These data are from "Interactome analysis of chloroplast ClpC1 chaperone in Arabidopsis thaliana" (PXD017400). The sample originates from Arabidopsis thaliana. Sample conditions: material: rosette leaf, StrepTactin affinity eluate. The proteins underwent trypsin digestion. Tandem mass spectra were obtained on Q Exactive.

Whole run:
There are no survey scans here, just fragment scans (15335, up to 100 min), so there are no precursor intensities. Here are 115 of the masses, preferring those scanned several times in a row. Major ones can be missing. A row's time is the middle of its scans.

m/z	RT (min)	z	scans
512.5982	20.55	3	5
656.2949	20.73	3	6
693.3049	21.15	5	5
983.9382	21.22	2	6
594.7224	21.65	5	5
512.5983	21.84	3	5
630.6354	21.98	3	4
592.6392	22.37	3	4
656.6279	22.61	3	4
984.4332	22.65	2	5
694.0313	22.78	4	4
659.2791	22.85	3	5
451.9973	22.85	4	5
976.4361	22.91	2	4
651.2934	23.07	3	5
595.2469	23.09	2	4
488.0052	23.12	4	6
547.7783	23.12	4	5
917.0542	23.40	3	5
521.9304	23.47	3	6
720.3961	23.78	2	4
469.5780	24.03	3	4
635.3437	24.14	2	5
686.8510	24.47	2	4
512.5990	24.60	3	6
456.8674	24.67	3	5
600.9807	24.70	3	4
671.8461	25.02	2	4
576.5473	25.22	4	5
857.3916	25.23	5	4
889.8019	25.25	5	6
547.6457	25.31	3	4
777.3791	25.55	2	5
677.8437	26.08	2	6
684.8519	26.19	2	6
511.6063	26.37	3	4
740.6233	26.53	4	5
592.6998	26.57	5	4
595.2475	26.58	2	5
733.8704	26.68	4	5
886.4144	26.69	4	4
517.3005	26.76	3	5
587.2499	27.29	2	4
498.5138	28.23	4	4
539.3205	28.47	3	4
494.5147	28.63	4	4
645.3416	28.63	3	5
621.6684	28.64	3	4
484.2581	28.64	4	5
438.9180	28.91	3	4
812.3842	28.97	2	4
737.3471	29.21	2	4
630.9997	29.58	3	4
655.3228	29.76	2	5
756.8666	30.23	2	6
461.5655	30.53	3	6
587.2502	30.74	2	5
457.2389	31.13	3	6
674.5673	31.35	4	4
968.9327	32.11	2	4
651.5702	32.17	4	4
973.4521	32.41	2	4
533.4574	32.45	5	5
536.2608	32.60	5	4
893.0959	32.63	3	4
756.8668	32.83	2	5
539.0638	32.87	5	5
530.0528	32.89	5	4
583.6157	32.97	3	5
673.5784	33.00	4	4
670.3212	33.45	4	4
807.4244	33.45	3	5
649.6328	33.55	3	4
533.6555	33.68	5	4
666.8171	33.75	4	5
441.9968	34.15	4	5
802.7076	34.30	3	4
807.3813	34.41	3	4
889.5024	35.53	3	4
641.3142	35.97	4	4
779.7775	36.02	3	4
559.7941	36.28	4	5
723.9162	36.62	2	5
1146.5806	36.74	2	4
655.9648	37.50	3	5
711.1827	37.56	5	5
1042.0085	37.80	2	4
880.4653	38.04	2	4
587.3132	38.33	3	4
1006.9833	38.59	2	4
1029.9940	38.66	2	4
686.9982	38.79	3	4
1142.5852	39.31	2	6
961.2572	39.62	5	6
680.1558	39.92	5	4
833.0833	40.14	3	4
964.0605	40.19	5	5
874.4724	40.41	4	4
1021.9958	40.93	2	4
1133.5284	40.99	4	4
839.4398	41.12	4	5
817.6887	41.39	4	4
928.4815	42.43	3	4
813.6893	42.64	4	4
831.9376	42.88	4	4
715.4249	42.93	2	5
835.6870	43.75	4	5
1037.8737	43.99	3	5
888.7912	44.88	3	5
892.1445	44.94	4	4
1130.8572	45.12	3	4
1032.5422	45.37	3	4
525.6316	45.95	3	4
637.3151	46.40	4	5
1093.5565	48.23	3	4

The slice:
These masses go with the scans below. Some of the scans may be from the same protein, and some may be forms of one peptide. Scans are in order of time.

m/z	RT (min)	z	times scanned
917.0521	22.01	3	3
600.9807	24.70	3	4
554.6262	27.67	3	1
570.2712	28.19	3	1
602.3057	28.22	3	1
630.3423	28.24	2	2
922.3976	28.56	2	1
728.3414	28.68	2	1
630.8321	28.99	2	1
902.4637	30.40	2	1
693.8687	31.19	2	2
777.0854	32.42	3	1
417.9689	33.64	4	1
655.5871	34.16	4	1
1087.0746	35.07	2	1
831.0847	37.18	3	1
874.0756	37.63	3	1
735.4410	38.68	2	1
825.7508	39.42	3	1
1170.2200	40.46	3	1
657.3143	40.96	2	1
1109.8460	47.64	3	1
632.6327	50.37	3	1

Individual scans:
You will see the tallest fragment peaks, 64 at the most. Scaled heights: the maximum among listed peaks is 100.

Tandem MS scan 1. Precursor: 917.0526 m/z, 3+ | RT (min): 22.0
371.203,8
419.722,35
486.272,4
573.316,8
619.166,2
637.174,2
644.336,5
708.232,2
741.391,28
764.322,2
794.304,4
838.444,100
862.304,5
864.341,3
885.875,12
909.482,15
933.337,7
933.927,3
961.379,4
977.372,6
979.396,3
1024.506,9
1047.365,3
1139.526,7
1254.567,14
Identified fragments:
y6 486.27
y8 644.34
y9 741.39
y9++ 371.20
y10 838.44
y10++ 419.72
y11 909.48
y12 1024.51
y13 1139.53
y14 1254.57
y20++ 885.88
b8 794.30
b11 979.40
y17-H2O++ 764.32
b11-H2O 961.38
Hits:
1. MYQGAGGEAGGPGASGM(+15.99)DDDAPPASGGAGPK (prob. 85%)

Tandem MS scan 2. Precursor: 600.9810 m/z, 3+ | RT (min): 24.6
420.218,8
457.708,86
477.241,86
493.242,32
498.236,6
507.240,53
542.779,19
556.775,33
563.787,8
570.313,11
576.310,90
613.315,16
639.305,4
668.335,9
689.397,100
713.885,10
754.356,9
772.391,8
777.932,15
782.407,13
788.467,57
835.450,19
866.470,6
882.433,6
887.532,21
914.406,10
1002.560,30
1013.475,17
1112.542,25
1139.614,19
Identified fragments:
y4 420.22
y5 477.24
y6 576.31
y7 689.40
y8 788.47
y9 887.53
y10 1002.56
y11 1139.61
y11++ 570.31
y14++ 713.89
y15++ 777.93
y16++ 835.45
b8 914.41
b8++ 457.71
b9 1013.48
b9++ 507.24
b10 1112.54
b10++ 556.78
b11++ 613.32
b9-H2O++ 498.24
Hits:
1. MDKSTVHDVVLVGGSTR (prob. 99%)

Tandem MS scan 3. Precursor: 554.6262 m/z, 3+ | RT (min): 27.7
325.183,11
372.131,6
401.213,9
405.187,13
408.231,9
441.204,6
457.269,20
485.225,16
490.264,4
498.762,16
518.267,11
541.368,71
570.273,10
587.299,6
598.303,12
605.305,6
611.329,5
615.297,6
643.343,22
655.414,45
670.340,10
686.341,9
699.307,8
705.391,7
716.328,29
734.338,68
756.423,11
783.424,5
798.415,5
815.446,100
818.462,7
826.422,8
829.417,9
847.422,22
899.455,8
Identified fragments:
y5 541.37
y6 655.41
y7 815.45
y7++ 408.23
b3 405.19
b4 518.27
b6 734.34
b7 847.42
y7-NH3 798.42
b6-CH4SO 670.34
b6-H2O 716.33
b7-CH4SO 783.42
b7-H2O 829.42
internal-C(+57.02)NP 372.13
Hits:
1. M(+15.99)KELESIC(+57.02)NPIIAK (prob. 90%)

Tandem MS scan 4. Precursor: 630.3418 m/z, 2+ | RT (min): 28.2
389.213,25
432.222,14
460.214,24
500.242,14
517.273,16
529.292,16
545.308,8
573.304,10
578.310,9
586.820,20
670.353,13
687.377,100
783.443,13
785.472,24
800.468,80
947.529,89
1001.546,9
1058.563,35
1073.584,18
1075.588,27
Identified fragments:
y3 389.21
y4 517.27
y6 687.38
y7 800.47
y8 947.53
y9 1075.59
y10++ 586.82
b4 460.21
b5 573.30
y4-NH3 500.24
y6-NH3 670.35
y7-NH3 783.44
y9-NH3 1058.56
y10-NH3++ 578.31
a4 432.22
a5 545.31
Hits:
1. SPQFLGLQNQK (prob. 99%)

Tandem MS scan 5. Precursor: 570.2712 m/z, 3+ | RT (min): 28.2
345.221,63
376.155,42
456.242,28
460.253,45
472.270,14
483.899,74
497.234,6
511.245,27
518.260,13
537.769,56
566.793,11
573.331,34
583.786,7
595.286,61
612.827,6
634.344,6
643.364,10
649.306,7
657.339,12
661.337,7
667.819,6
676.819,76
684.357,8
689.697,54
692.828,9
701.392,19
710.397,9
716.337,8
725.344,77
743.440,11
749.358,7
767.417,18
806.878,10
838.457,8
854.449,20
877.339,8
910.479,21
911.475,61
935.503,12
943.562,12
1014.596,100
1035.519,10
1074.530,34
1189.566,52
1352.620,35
Identified fragments:
y3 345.22
y4 460.25
y5 573.33
y6 710.40
y7 767.42
y8 854.45
y9 911.48
y9++ 456.24
y10 1074.53
y10++ 537.77
y11 1189.57
y11++ 595.29
y12 1352.62
y12++ 676.82
y13++ 725.34
y13+++ 483.90
y12-H2O++ 667.82
y13-H2O++ 716.34
Hits:
1. SATPYDYGSGHLN(+0.98)LGR (prob. 98%)

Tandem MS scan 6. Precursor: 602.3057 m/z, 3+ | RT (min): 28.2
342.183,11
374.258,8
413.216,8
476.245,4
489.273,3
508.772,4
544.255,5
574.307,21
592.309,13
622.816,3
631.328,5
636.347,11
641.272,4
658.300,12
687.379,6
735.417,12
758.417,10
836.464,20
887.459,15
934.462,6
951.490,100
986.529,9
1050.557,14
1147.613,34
Identified fragments:
y3 374.26
y4 489.27
y5 636.35
y6 735.42
y7 836.46
y8 951.49
y8++ 476.25
y9 1050.56
y10 1147.61
y10++ 574.31
y11++ 631.33
b3 342.18
b4 413.22
b5 544.26
b6 658.30
y8-NH3 934.46
y11-NH3++ 622.82
b6-NH3 641.27
Hits:
1. NQVAMNPVN(+0.98)TVFDAKR (prob. 99%)

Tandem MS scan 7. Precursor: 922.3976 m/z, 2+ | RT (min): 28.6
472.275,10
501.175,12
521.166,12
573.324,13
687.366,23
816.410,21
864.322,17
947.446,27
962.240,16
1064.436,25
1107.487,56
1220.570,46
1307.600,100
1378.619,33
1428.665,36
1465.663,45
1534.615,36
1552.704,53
Identified fragments:
y4 472.28
y5 573.32
y6 687.37
y7 816.41
y8 947.45
y9 1107.49
y10 1220.57
y11 1307.60
y12 1378.62
y13 1465.66
y14 1552.70
Hits:
1. SGM(+15.99)SSASLC(+57.02)MENTLDPK (prob. 99%)

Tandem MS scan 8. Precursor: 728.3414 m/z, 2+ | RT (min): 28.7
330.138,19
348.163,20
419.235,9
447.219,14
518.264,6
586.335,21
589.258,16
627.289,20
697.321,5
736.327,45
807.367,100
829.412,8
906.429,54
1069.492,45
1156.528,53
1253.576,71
Identified fragments:
y5 589.26
y6 736.33
y7 807.37
y8 906.43
y9 1069.49
y10 1156.53
y11 1253.58
y11++ 627.29
internal-PSYVA 518.26
Hits:
1. TTPSYVAFTD(-18.01)SER (prob. 35%)
2. TTPSYVAFT(-18.01)DSER (prob. 25%)
3. TTPSYVAFTDSE(-18.01)R (prob. 20%)
4. TTPSYVAFTDS(-18.01)ER (prob. 5%)

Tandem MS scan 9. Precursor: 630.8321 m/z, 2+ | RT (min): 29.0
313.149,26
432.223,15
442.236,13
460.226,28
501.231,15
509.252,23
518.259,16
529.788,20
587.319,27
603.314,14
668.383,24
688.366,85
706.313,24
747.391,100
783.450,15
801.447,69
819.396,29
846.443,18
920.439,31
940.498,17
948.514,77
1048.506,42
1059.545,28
Compared with scan 4, this peptide measures about 0.98 Da heavier. Recurring here: scan 4's b4. Moved by the same mass, divided by the ion's charge: scan 4's y4 to 518.26, y6 to 688.37, y7 to 801.45, y8 to 948.51, y10++ to 587.32.
Identified fragments:
y4 518.26
y6 688.37
y7 801.45
y8 948.51
y10++ 587.32
b3 313.15
b4 460.23
y4-NH3 501.23
y9-NH3 1059.55
a4 432.22
Hits:
1. SPQFLGLQN(+0.98)QK (prob. 80%)
2. SPQFLGLQNQ(+0.98)K (prob. 15%)

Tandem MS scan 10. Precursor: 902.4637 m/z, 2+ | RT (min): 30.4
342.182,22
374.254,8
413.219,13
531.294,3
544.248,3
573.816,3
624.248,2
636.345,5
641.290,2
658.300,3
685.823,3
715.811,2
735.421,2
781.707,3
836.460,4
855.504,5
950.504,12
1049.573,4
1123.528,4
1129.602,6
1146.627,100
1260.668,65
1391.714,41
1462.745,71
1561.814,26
Compared with scan 6, this peptide measures about 0.98 Da lighter. The peaks in common include that scan's b4, b5, b6, y3, y5, y6 and y7. Moved by the same mass, divided by the ion's charge: that scan's y8 to 950.50, y9 to 1049.57, y10 to 1146.63, y10++ to 573.82.
Identified fragments:
y3 374.25
y5 636.35
y6 735.42
y7 836.46
y8 950.50
y9 1049.57
y10 1146.63
y10++ 573.82
y11 1260.67
y12 1391.71
y13 1462.75
y14 1561.81
b4 413.22
b5 544.25
b6 658.30
y10-NH3 1129.60
Hits:
1. NQVAMNPVNTVFDAKR (prob. 99%)

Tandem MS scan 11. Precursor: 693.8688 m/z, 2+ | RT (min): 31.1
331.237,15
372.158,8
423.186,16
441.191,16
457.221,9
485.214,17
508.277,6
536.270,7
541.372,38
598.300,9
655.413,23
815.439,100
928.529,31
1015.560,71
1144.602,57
Compared with scan 3, this peptide measures about 275.13 Da lighter. The peaks in common include scan 3's y5, y6 and y7.
Identified fragments:
y3 331.24
y5 541.37
y6 655.41
y7 815.44
y8 928.53
y9 1015.56
y9++ 508.28
y10 1144.60
b4-H2O 441.19
internal-IC(+57.02)NP 485.21
Hits:
1. ELESIC(+57.02)NPIIAK (prob. 99%)

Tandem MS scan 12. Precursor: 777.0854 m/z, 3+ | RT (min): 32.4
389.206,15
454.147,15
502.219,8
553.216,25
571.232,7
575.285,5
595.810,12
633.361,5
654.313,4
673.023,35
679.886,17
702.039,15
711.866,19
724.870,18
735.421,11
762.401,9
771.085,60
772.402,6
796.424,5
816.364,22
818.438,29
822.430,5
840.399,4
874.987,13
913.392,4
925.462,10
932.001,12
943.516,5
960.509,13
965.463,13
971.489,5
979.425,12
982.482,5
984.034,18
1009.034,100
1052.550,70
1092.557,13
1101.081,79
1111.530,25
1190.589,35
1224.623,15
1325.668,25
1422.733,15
Identified fragments:
y12++ 679.89
y14++ 818.44
y15++ 874.99
y16++ 932.00
y17++ 960.51
y18++ 1009.03
y18+++ 673.02
y19++ 1052.55
y19+++ 702.04
y20++ 1101.08
b9 971.49
y8-NH3 943.52
y20-NH3++ 1092.56
b14-H2O 1422.73
b14-H2O++ 711.87
prec-H2O+++ 771.09
Hits:
1. KPSPGNLNYPSITAVFPTNRR (prob. 90%)

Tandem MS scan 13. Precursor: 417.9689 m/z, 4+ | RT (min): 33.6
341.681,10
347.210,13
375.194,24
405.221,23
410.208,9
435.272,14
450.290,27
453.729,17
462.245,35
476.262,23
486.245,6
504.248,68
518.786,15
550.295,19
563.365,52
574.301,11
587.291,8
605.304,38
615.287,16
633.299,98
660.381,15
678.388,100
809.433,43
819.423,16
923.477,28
Identified fragments:
y3 450.29
y4 563.37
y5 678.39
y6 809.43
y6++ 405.22
y7 923.48
y7++ 462.25
y8++ 518.79
b4 504.25
b5 633.30
y5-H2O 660.38
y7-NH3++ 453.73
y9-H2O++ 574.30
b4-H2O 486.25
b5-H2O 615.29
a4 476.26
a5 605.30
Hits:
1. ARFEELNMDLFRK (prob. 99%)

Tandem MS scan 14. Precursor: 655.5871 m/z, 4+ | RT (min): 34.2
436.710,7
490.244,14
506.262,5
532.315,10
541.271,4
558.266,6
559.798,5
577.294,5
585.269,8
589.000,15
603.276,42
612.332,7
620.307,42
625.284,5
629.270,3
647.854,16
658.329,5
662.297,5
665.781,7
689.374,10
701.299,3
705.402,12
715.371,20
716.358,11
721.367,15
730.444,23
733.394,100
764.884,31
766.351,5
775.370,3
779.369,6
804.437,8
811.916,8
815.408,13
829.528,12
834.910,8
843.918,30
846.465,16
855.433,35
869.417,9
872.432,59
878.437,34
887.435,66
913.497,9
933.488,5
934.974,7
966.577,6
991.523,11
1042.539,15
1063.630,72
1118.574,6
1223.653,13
Identified fragments:
y8 730.44
y9 829.53
y10 966.58
y11 1063.63
y11++ 532.32
y12 1223.65
y12++ 612.33
y13++ 647.85
y14++ 721.37
y15++ 764.88
y16++ 815.41
y17++ 843.92
y18++ 887.44
b4 506.26
b5 620.31
b6 733.39
b7 846.47
y14-CH4SO++ 689.37
y17-CH4SO++ 811.92
y17-H2O++ 834.91
y18-CH4SO++ 855.43
y18-H2O++ 878.44
y19-H2O++ 934.97
y20-H2O++ 991.52
b5-NH3 603.28
b6-H2O 715.37
b6-NH3 716.36
Hits:
1. KTEFNILSGTSM(+15.99)AC(+57.02)PHVSGAAALLK (prob. 99%)

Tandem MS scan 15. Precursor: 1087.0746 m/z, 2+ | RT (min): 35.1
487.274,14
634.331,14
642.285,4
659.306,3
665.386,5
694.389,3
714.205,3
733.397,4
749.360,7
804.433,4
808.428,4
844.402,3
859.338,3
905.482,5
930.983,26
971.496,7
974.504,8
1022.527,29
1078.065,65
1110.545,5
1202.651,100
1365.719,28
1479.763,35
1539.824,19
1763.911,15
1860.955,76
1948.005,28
Relative to scan 12, this peptide measures about 156.10 Da lighter. The peaks in common include that scan's b9. Moved by the same mass, divided by the ion's charge: scan 12's y18++ to 930.98 (y17++ here), y19++ to 974.50 (y18++ here).
Identified fragments:
y5 634.33
y6 733.40
y7 804.43
y8 905.48
y11 1202.65
y12 1365.72
y13 1479.76
y16 1763.91
y17 1860.96
y17++ 930.98
y18 1948.01
y18++ 974.50
b7 694.39
b8 808.43
b9 971.50
b15 1539.82
prec-H2O++ 1078.07
Hits:
1. KPSPGNLNYPSITAVFPTNR (prob. 99%)

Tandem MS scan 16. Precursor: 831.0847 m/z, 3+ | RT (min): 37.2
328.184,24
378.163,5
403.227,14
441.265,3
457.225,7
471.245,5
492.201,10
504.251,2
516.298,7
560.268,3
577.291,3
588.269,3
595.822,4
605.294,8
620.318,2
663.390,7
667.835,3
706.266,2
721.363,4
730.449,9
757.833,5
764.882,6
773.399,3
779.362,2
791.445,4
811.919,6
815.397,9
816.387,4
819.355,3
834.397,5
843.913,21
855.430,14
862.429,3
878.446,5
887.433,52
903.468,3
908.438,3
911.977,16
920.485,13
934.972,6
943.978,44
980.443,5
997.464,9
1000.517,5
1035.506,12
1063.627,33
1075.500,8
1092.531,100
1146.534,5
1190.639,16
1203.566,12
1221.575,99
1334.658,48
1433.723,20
Relative to scan 14, the neutral mass is about 128.09 Da lighter. The peaks in common include that scan's y8, y11, y14++, y15++, y16++, y17++ and y18++. Moved by the same mass: that scan's b6 to 605.29 (b5 here).
Identified fragments:
y8 730.45
y11 1063.63
y14++ 721.36
y15++ 764.88
y16++ 815.40
y17++ 843.91
y18++ 887.43
y19++ 943.98
y20++ 1000.52
b3 378.16
b4 492.20
b5 605.29
b8 862.43
y17-CH4SO++ 811.92
y18-CH4SO++ 855.43
y18-H2O++ 878.45
y19-CH4SO++ 911.98
y19-H2O++ 934.97
b5-NH3 588.27
b19-NH3++ 980.44
Hits:
1. TEFNILSGTSM(+15.99)AC(+57.02)PHVSGAAALLK (prob. 90%)

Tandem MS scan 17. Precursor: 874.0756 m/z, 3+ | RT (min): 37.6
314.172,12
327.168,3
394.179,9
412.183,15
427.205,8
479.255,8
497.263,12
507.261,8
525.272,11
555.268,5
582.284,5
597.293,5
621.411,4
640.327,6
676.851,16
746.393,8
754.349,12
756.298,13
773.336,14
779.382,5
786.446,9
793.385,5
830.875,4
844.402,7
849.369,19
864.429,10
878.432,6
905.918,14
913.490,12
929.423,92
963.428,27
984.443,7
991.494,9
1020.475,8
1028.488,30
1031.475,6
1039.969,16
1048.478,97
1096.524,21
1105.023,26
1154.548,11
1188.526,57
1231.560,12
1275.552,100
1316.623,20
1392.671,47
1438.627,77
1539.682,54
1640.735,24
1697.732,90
Identified fragments:
y3 427.21
y4 555.27
y5 773.34
y7 929.42
y8 1028.49
y9 1188.53
y10 1275.55
y11 1438.63
y12 1539.68
y13 1640.74
y14 1697.73
y14++ 849.37
y15++ 905.92
y16++ 963.43
y18++ 1048.48
y19++ 1105.02
b5 412.18
b6 525.27
b7 582.28
y5-NH3 756.30
y18-NH3++ 1039.97
y19-NH3++ 1096.52
b5-H2O 394.18
b6-H2O 507.26
Hits:
1. GEGPAIGIDLGTTYSC(+57.02)VGVW(+31.99)QHDR (prob. 90%)

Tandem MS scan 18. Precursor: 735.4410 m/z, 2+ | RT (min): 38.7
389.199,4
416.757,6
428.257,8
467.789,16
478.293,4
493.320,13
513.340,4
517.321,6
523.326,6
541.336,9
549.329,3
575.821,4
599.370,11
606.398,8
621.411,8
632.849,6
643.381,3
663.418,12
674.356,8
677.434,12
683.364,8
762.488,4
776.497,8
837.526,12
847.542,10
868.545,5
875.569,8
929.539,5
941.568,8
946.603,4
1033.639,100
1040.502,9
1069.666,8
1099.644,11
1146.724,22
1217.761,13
Identified fragments:
y9 929.54
y11 1099.64
b5 428.26
b6 541.34
b9 837.53
b10++ 467.79
b11 1033.64
b11++ 517.32
b12 1146.72
b13 1217.76
b6-H2O 523.33
a6 513.34
Hits:
1. GTIVGIKPAPVIASF (prob. 99%)

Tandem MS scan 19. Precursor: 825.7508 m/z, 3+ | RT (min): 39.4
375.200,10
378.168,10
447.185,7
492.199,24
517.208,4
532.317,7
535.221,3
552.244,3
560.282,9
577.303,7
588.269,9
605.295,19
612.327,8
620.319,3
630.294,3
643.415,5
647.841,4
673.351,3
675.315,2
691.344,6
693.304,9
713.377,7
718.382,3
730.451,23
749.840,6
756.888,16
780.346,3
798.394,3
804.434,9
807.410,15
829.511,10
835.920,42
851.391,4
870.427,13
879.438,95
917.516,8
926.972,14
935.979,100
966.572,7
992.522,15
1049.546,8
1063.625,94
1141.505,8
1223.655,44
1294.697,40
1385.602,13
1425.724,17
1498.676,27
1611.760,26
Compared with scan 16, this peptide measures about 16.00 Da lighter. Shared peaks include that scan's b3, b5, y8 and y11. Shifted by that mass, divided by the ion's charge: that scan's y14++ to 713.38, y15++ to 756.89, y16++ to 807.41, y17++ to 835.92, y18++ to 879.44.
Identified fragments:
y7 643.42
y8 730.45
y9 829.51
y10 966.57
y11 1063.63
y11++ 532.32
y12 1223.66
y12++ 612.33
y13 1294.70
y13++ 647.84
y14 1425.72
y14++ 713.38
y15++ 756.89
y16++ 807.41
y17++ 835.92
y18++ 879.44
y19++ 935.98
y20++ 992.52
y21++ 1049.55
b3 378.17
b5 605.30
b6 718.38
y16-H2O++ 798.39
y18-H2O++ 870.43
y19-H2O++ 926.97
b5-NH3 588.27
internal-FNI 375.20
Hits:
1. TEFNILSGTSMAC(+57.02)PHVSGAAALLK (prob. 99%)

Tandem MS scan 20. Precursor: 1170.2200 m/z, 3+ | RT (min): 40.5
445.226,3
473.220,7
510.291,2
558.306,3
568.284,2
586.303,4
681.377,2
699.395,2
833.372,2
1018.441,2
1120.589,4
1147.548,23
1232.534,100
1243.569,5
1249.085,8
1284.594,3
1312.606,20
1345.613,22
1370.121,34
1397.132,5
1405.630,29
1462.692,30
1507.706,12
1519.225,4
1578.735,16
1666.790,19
Identified fragments:
y8 833.37
y12 1232.53
y13 1345.61
y16 1666.79
y23++ 1147.55
y27++ 1312.61
b6 473.22
b7 586.30
b8 699.40
y15-NH3 1578.74
b7-H2O 568.28
b8-H2O 681.38
b33-H2O++ 1507.71
a6 445.23
a7 558.31
Hits:
1. AGGVGMILANGASN(+0.98)GEGLVGDAHLIPAC(+57.02)AVGSNEGDR as its M+1 isotope (prob. 85%)
2. AGGVGMILAN(+0.98)GASNGEGLVGDAHLIPAC(+57.02)AVGSNEGDR as its M+1 isotope (prob. 5%)

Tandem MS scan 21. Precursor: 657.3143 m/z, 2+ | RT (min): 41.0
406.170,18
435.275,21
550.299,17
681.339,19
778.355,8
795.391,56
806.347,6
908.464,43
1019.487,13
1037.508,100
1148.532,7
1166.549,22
Identified fragments:
y3 435.28
y4 550.30
y5 681.34
y7 908.46
y8 1037.51
y9 1166.55
y6-NH3 778.36
y9-H2O 1148.53
Hits:
1. FEELNMDLFR (prob. 99%)

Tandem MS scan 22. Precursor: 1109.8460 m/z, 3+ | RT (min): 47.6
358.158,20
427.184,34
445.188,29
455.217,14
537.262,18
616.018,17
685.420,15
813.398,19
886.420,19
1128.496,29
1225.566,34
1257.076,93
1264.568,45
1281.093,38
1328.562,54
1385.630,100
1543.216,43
Identified fragments:
y4 537.26
y9 1128.50
y11 1328.56
y21++ 1257.08
y23++ 1385.63
y26++ 1543.22
b3 358.16
b4 445.19
b8 886.42
y11-CH4SO 1264.57
b4-H2O 427.18
Hits:
1. IEDSIEQAIQW(+31.99)LEGNQLAEADEFEDKM(+15.99)K (prob. 35%)

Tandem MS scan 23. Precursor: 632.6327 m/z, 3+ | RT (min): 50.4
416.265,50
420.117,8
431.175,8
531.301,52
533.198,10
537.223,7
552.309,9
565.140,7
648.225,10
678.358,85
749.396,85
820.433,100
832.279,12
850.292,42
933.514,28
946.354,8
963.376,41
Identified fragments:
y4 416.27
y6 678.36
y7 749.40
y8 820.43
y9 933.51
b4 420.12
b5 533.20
b6 648.23
b8 850.29
b9 963.38
b8-H2O 832.28
internal-LDSD 431.18
Hits:
1. DSGC(+57.02)LDSDILAAFDAAVR (prob. 99%)

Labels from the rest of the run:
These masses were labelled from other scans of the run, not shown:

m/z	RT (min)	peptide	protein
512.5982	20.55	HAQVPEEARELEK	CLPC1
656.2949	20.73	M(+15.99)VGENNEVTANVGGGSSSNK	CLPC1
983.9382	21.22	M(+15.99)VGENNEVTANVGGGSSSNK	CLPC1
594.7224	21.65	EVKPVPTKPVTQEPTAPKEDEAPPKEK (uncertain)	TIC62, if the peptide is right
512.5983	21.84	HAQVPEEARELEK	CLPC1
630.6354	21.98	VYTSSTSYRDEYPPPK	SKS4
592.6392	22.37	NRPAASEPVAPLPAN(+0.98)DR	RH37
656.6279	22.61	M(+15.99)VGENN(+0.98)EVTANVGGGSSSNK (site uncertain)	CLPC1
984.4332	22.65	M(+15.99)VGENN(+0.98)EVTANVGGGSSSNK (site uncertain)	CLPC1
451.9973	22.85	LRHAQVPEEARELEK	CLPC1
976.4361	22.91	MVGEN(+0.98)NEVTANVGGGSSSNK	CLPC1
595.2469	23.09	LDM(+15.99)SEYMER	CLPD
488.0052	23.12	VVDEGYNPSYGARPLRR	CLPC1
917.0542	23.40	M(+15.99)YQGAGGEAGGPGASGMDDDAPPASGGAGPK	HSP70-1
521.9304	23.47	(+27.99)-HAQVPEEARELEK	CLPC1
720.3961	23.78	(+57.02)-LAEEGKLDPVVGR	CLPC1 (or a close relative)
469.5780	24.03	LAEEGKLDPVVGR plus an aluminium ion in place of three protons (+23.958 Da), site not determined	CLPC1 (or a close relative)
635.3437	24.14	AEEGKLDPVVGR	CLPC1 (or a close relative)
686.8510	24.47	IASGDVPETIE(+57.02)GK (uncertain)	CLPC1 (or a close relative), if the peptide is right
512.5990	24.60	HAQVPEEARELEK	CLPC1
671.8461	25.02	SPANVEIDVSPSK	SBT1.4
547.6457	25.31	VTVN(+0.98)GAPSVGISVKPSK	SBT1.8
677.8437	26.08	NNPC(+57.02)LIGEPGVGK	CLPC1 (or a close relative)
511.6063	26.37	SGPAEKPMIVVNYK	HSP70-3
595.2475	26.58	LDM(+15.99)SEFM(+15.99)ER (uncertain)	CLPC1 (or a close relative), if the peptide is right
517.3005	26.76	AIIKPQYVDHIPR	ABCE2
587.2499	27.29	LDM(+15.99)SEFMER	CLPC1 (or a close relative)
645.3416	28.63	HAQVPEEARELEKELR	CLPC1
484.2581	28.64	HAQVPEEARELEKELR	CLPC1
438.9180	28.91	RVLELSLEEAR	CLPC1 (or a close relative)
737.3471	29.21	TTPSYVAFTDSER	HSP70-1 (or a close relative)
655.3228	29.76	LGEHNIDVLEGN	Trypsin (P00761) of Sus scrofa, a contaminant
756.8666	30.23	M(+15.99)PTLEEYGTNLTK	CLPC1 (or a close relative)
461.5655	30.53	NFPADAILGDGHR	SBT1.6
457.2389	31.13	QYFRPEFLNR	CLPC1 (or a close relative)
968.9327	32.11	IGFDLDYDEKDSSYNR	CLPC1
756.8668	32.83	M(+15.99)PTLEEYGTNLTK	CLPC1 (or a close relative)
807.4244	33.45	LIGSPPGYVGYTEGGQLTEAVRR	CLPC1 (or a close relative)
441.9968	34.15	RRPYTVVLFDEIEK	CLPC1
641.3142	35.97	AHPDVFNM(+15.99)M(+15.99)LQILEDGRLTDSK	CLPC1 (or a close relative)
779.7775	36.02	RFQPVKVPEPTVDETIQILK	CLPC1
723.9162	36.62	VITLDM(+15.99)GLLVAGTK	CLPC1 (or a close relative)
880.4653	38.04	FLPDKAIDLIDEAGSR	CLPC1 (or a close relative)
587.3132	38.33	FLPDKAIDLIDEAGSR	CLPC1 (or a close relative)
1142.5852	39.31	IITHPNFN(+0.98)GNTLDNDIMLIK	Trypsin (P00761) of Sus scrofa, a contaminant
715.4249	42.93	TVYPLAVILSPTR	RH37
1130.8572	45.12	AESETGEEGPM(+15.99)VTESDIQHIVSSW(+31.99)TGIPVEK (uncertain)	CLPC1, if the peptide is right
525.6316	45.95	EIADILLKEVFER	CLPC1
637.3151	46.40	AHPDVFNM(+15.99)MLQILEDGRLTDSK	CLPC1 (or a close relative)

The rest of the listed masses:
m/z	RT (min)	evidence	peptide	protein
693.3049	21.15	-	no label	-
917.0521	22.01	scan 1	MYQGAGGEAGGPGASGM(+15.99)DDDAPPASGGAGPK	HSP70-1
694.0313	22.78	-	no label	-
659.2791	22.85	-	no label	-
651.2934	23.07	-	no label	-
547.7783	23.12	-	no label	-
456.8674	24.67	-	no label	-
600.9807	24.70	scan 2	MDKSTVHDVVLVGGSTR	HSP70-1
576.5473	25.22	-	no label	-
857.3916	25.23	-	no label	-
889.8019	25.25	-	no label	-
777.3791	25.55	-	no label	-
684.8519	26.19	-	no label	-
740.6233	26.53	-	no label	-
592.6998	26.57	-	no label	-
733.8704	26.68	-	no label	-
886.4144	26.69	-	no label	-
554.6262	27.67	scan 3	M(+15.99)KELESIC(+57.02)NPIIAK	HSP70-1 (or a close relative)
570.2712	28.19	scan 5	SATPYDYGSGHLN(+0.98)LGR	SBT1.6
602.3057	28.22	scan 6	NQVAMNPVN(+0.98)TVFDAKR	HSP70-1 (or a close relative)
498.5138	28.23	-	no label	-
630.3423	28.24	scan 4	SPQFLGLQNQK	SBT1.6
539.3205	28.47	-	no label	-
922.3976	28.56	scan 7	SGM(+15.99)SSASLC(+57.02)MENTLDPK	SBT1.6
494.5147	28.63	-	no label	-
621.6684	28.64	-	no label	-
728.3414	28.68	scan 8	TTPSYVAFTD(-18.01)SER (site uncertain)	HSP70-1 (or a close relative)
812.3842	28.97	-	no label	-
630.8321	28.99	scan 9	SPQFLGLQN(+0.98)QK (site uncertain)	SBT1.6
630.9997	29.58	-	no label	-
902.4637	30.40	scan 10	NQVAMNPVNTVFDAKR	HSP70-1 (or a close relative)
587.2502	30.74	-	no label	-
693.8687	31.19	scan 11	ELESIC(+57.02)NPIIAK	HSP70-1 (or a close relative)
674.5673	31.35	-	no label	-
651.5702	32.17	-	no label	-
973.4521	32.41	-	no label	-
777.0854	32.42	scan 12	KPSPGNLNYPSITAVFPTNRR	SBT1.6
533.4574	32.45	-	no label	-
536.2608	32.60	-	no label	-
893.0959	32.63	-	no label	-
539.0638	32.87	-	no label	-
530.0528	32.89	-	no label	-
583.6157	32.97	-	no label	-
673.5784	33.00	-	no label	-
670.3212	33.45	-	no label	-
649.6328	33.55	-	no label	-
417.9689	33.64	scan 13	ARFEELNMDLFRK	HSP70-1 (or a close relative)
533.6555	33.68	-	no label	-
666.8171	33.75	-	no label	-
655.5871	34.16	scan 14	KTEFNILSGTSM(+15.99)AC(+57.02)PHVSGAAALLK	SBT1.6
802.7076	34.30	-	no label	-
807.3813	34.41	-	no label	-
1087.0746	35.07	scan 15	KPSPGNLNYPSITAVFPTNR	SBT1.6
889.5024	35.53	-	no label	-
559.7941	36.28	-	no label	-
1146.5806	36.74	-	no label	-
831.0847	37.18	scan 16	TEFNILSGTSM(+15.99)AC(+57.02)PHVSGAAALLK	SBT1.6
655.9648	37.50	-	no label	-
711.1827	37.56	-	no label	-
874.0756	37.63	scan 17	GEGPAIGIDLGTTYSC(+57.02)VGVW(+31.99)QHDR	HSP70-1 (or a close relative)
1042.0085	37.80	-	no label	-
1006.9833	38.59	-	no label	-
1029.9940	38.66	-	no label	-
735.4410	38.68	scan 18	GTIVGIKPAPVIASF	SBT1.6
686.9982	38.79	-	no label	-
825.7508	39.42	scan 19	TEFNILSGTSMAC(+57.02)PHVSGAAALLK	SBT1.6
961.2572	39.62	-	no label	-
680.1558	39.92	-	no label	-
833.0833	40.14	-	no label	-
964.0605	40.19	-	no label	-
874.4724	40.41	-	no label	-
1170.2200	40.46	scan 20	AGGVGMILANGASN(+0.98)GEGLVGDAHLIPAC(+57.02)AVGSNEGDR as its M+1 isotope	SBT1.6
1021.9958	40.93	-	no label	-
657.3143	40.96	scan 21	FEELNMDLFR	HSP70-1 (or a close relative)
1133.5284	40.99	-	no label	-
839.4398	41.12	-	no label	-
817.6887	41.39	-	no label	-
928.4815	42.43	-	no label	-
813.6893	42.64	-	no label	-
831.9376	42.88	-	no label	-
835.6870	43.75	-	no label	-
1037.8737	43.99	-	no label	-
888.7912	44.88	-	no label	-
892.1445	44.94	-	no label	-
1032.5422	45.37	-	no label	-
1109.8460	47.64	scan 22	IEDSIEQAIQW(+31.99)LEGNQLAEADEFEDKM(+15.99)K (only a guess)	HSP70-1, if the peptide is right
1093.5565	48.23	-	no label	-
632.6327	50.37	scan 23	DSGC(+57.02)LDSDILAAFDAAVR	SBT1.6

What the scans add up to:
- Scans 1, 2, 3, 6, 8, 10, 11, 13, 17 and 21: 9 peptides of Heat shock 70 kDa protein 1 (HSP70-1, P22953). These scans cover residues 5-28, 40-52, 60-75, 306-318, 332-348 and 602-646 of its 651 residues. 7 of the peptides could also come from a close relative. Scan 22 may belong here too.
- Scans 4, 5, 7, 9, 12, 14, 15, 16, 18, 19, 20 and 23: 10 peptides of Subtilisin-like protease SBT1.6 (SBT1.6, O49607). These scans cover residues 103-113, 249-266, 374-390, 416-452, 471-485, 528-552, 589-604 and 648-668 of its 764 residues.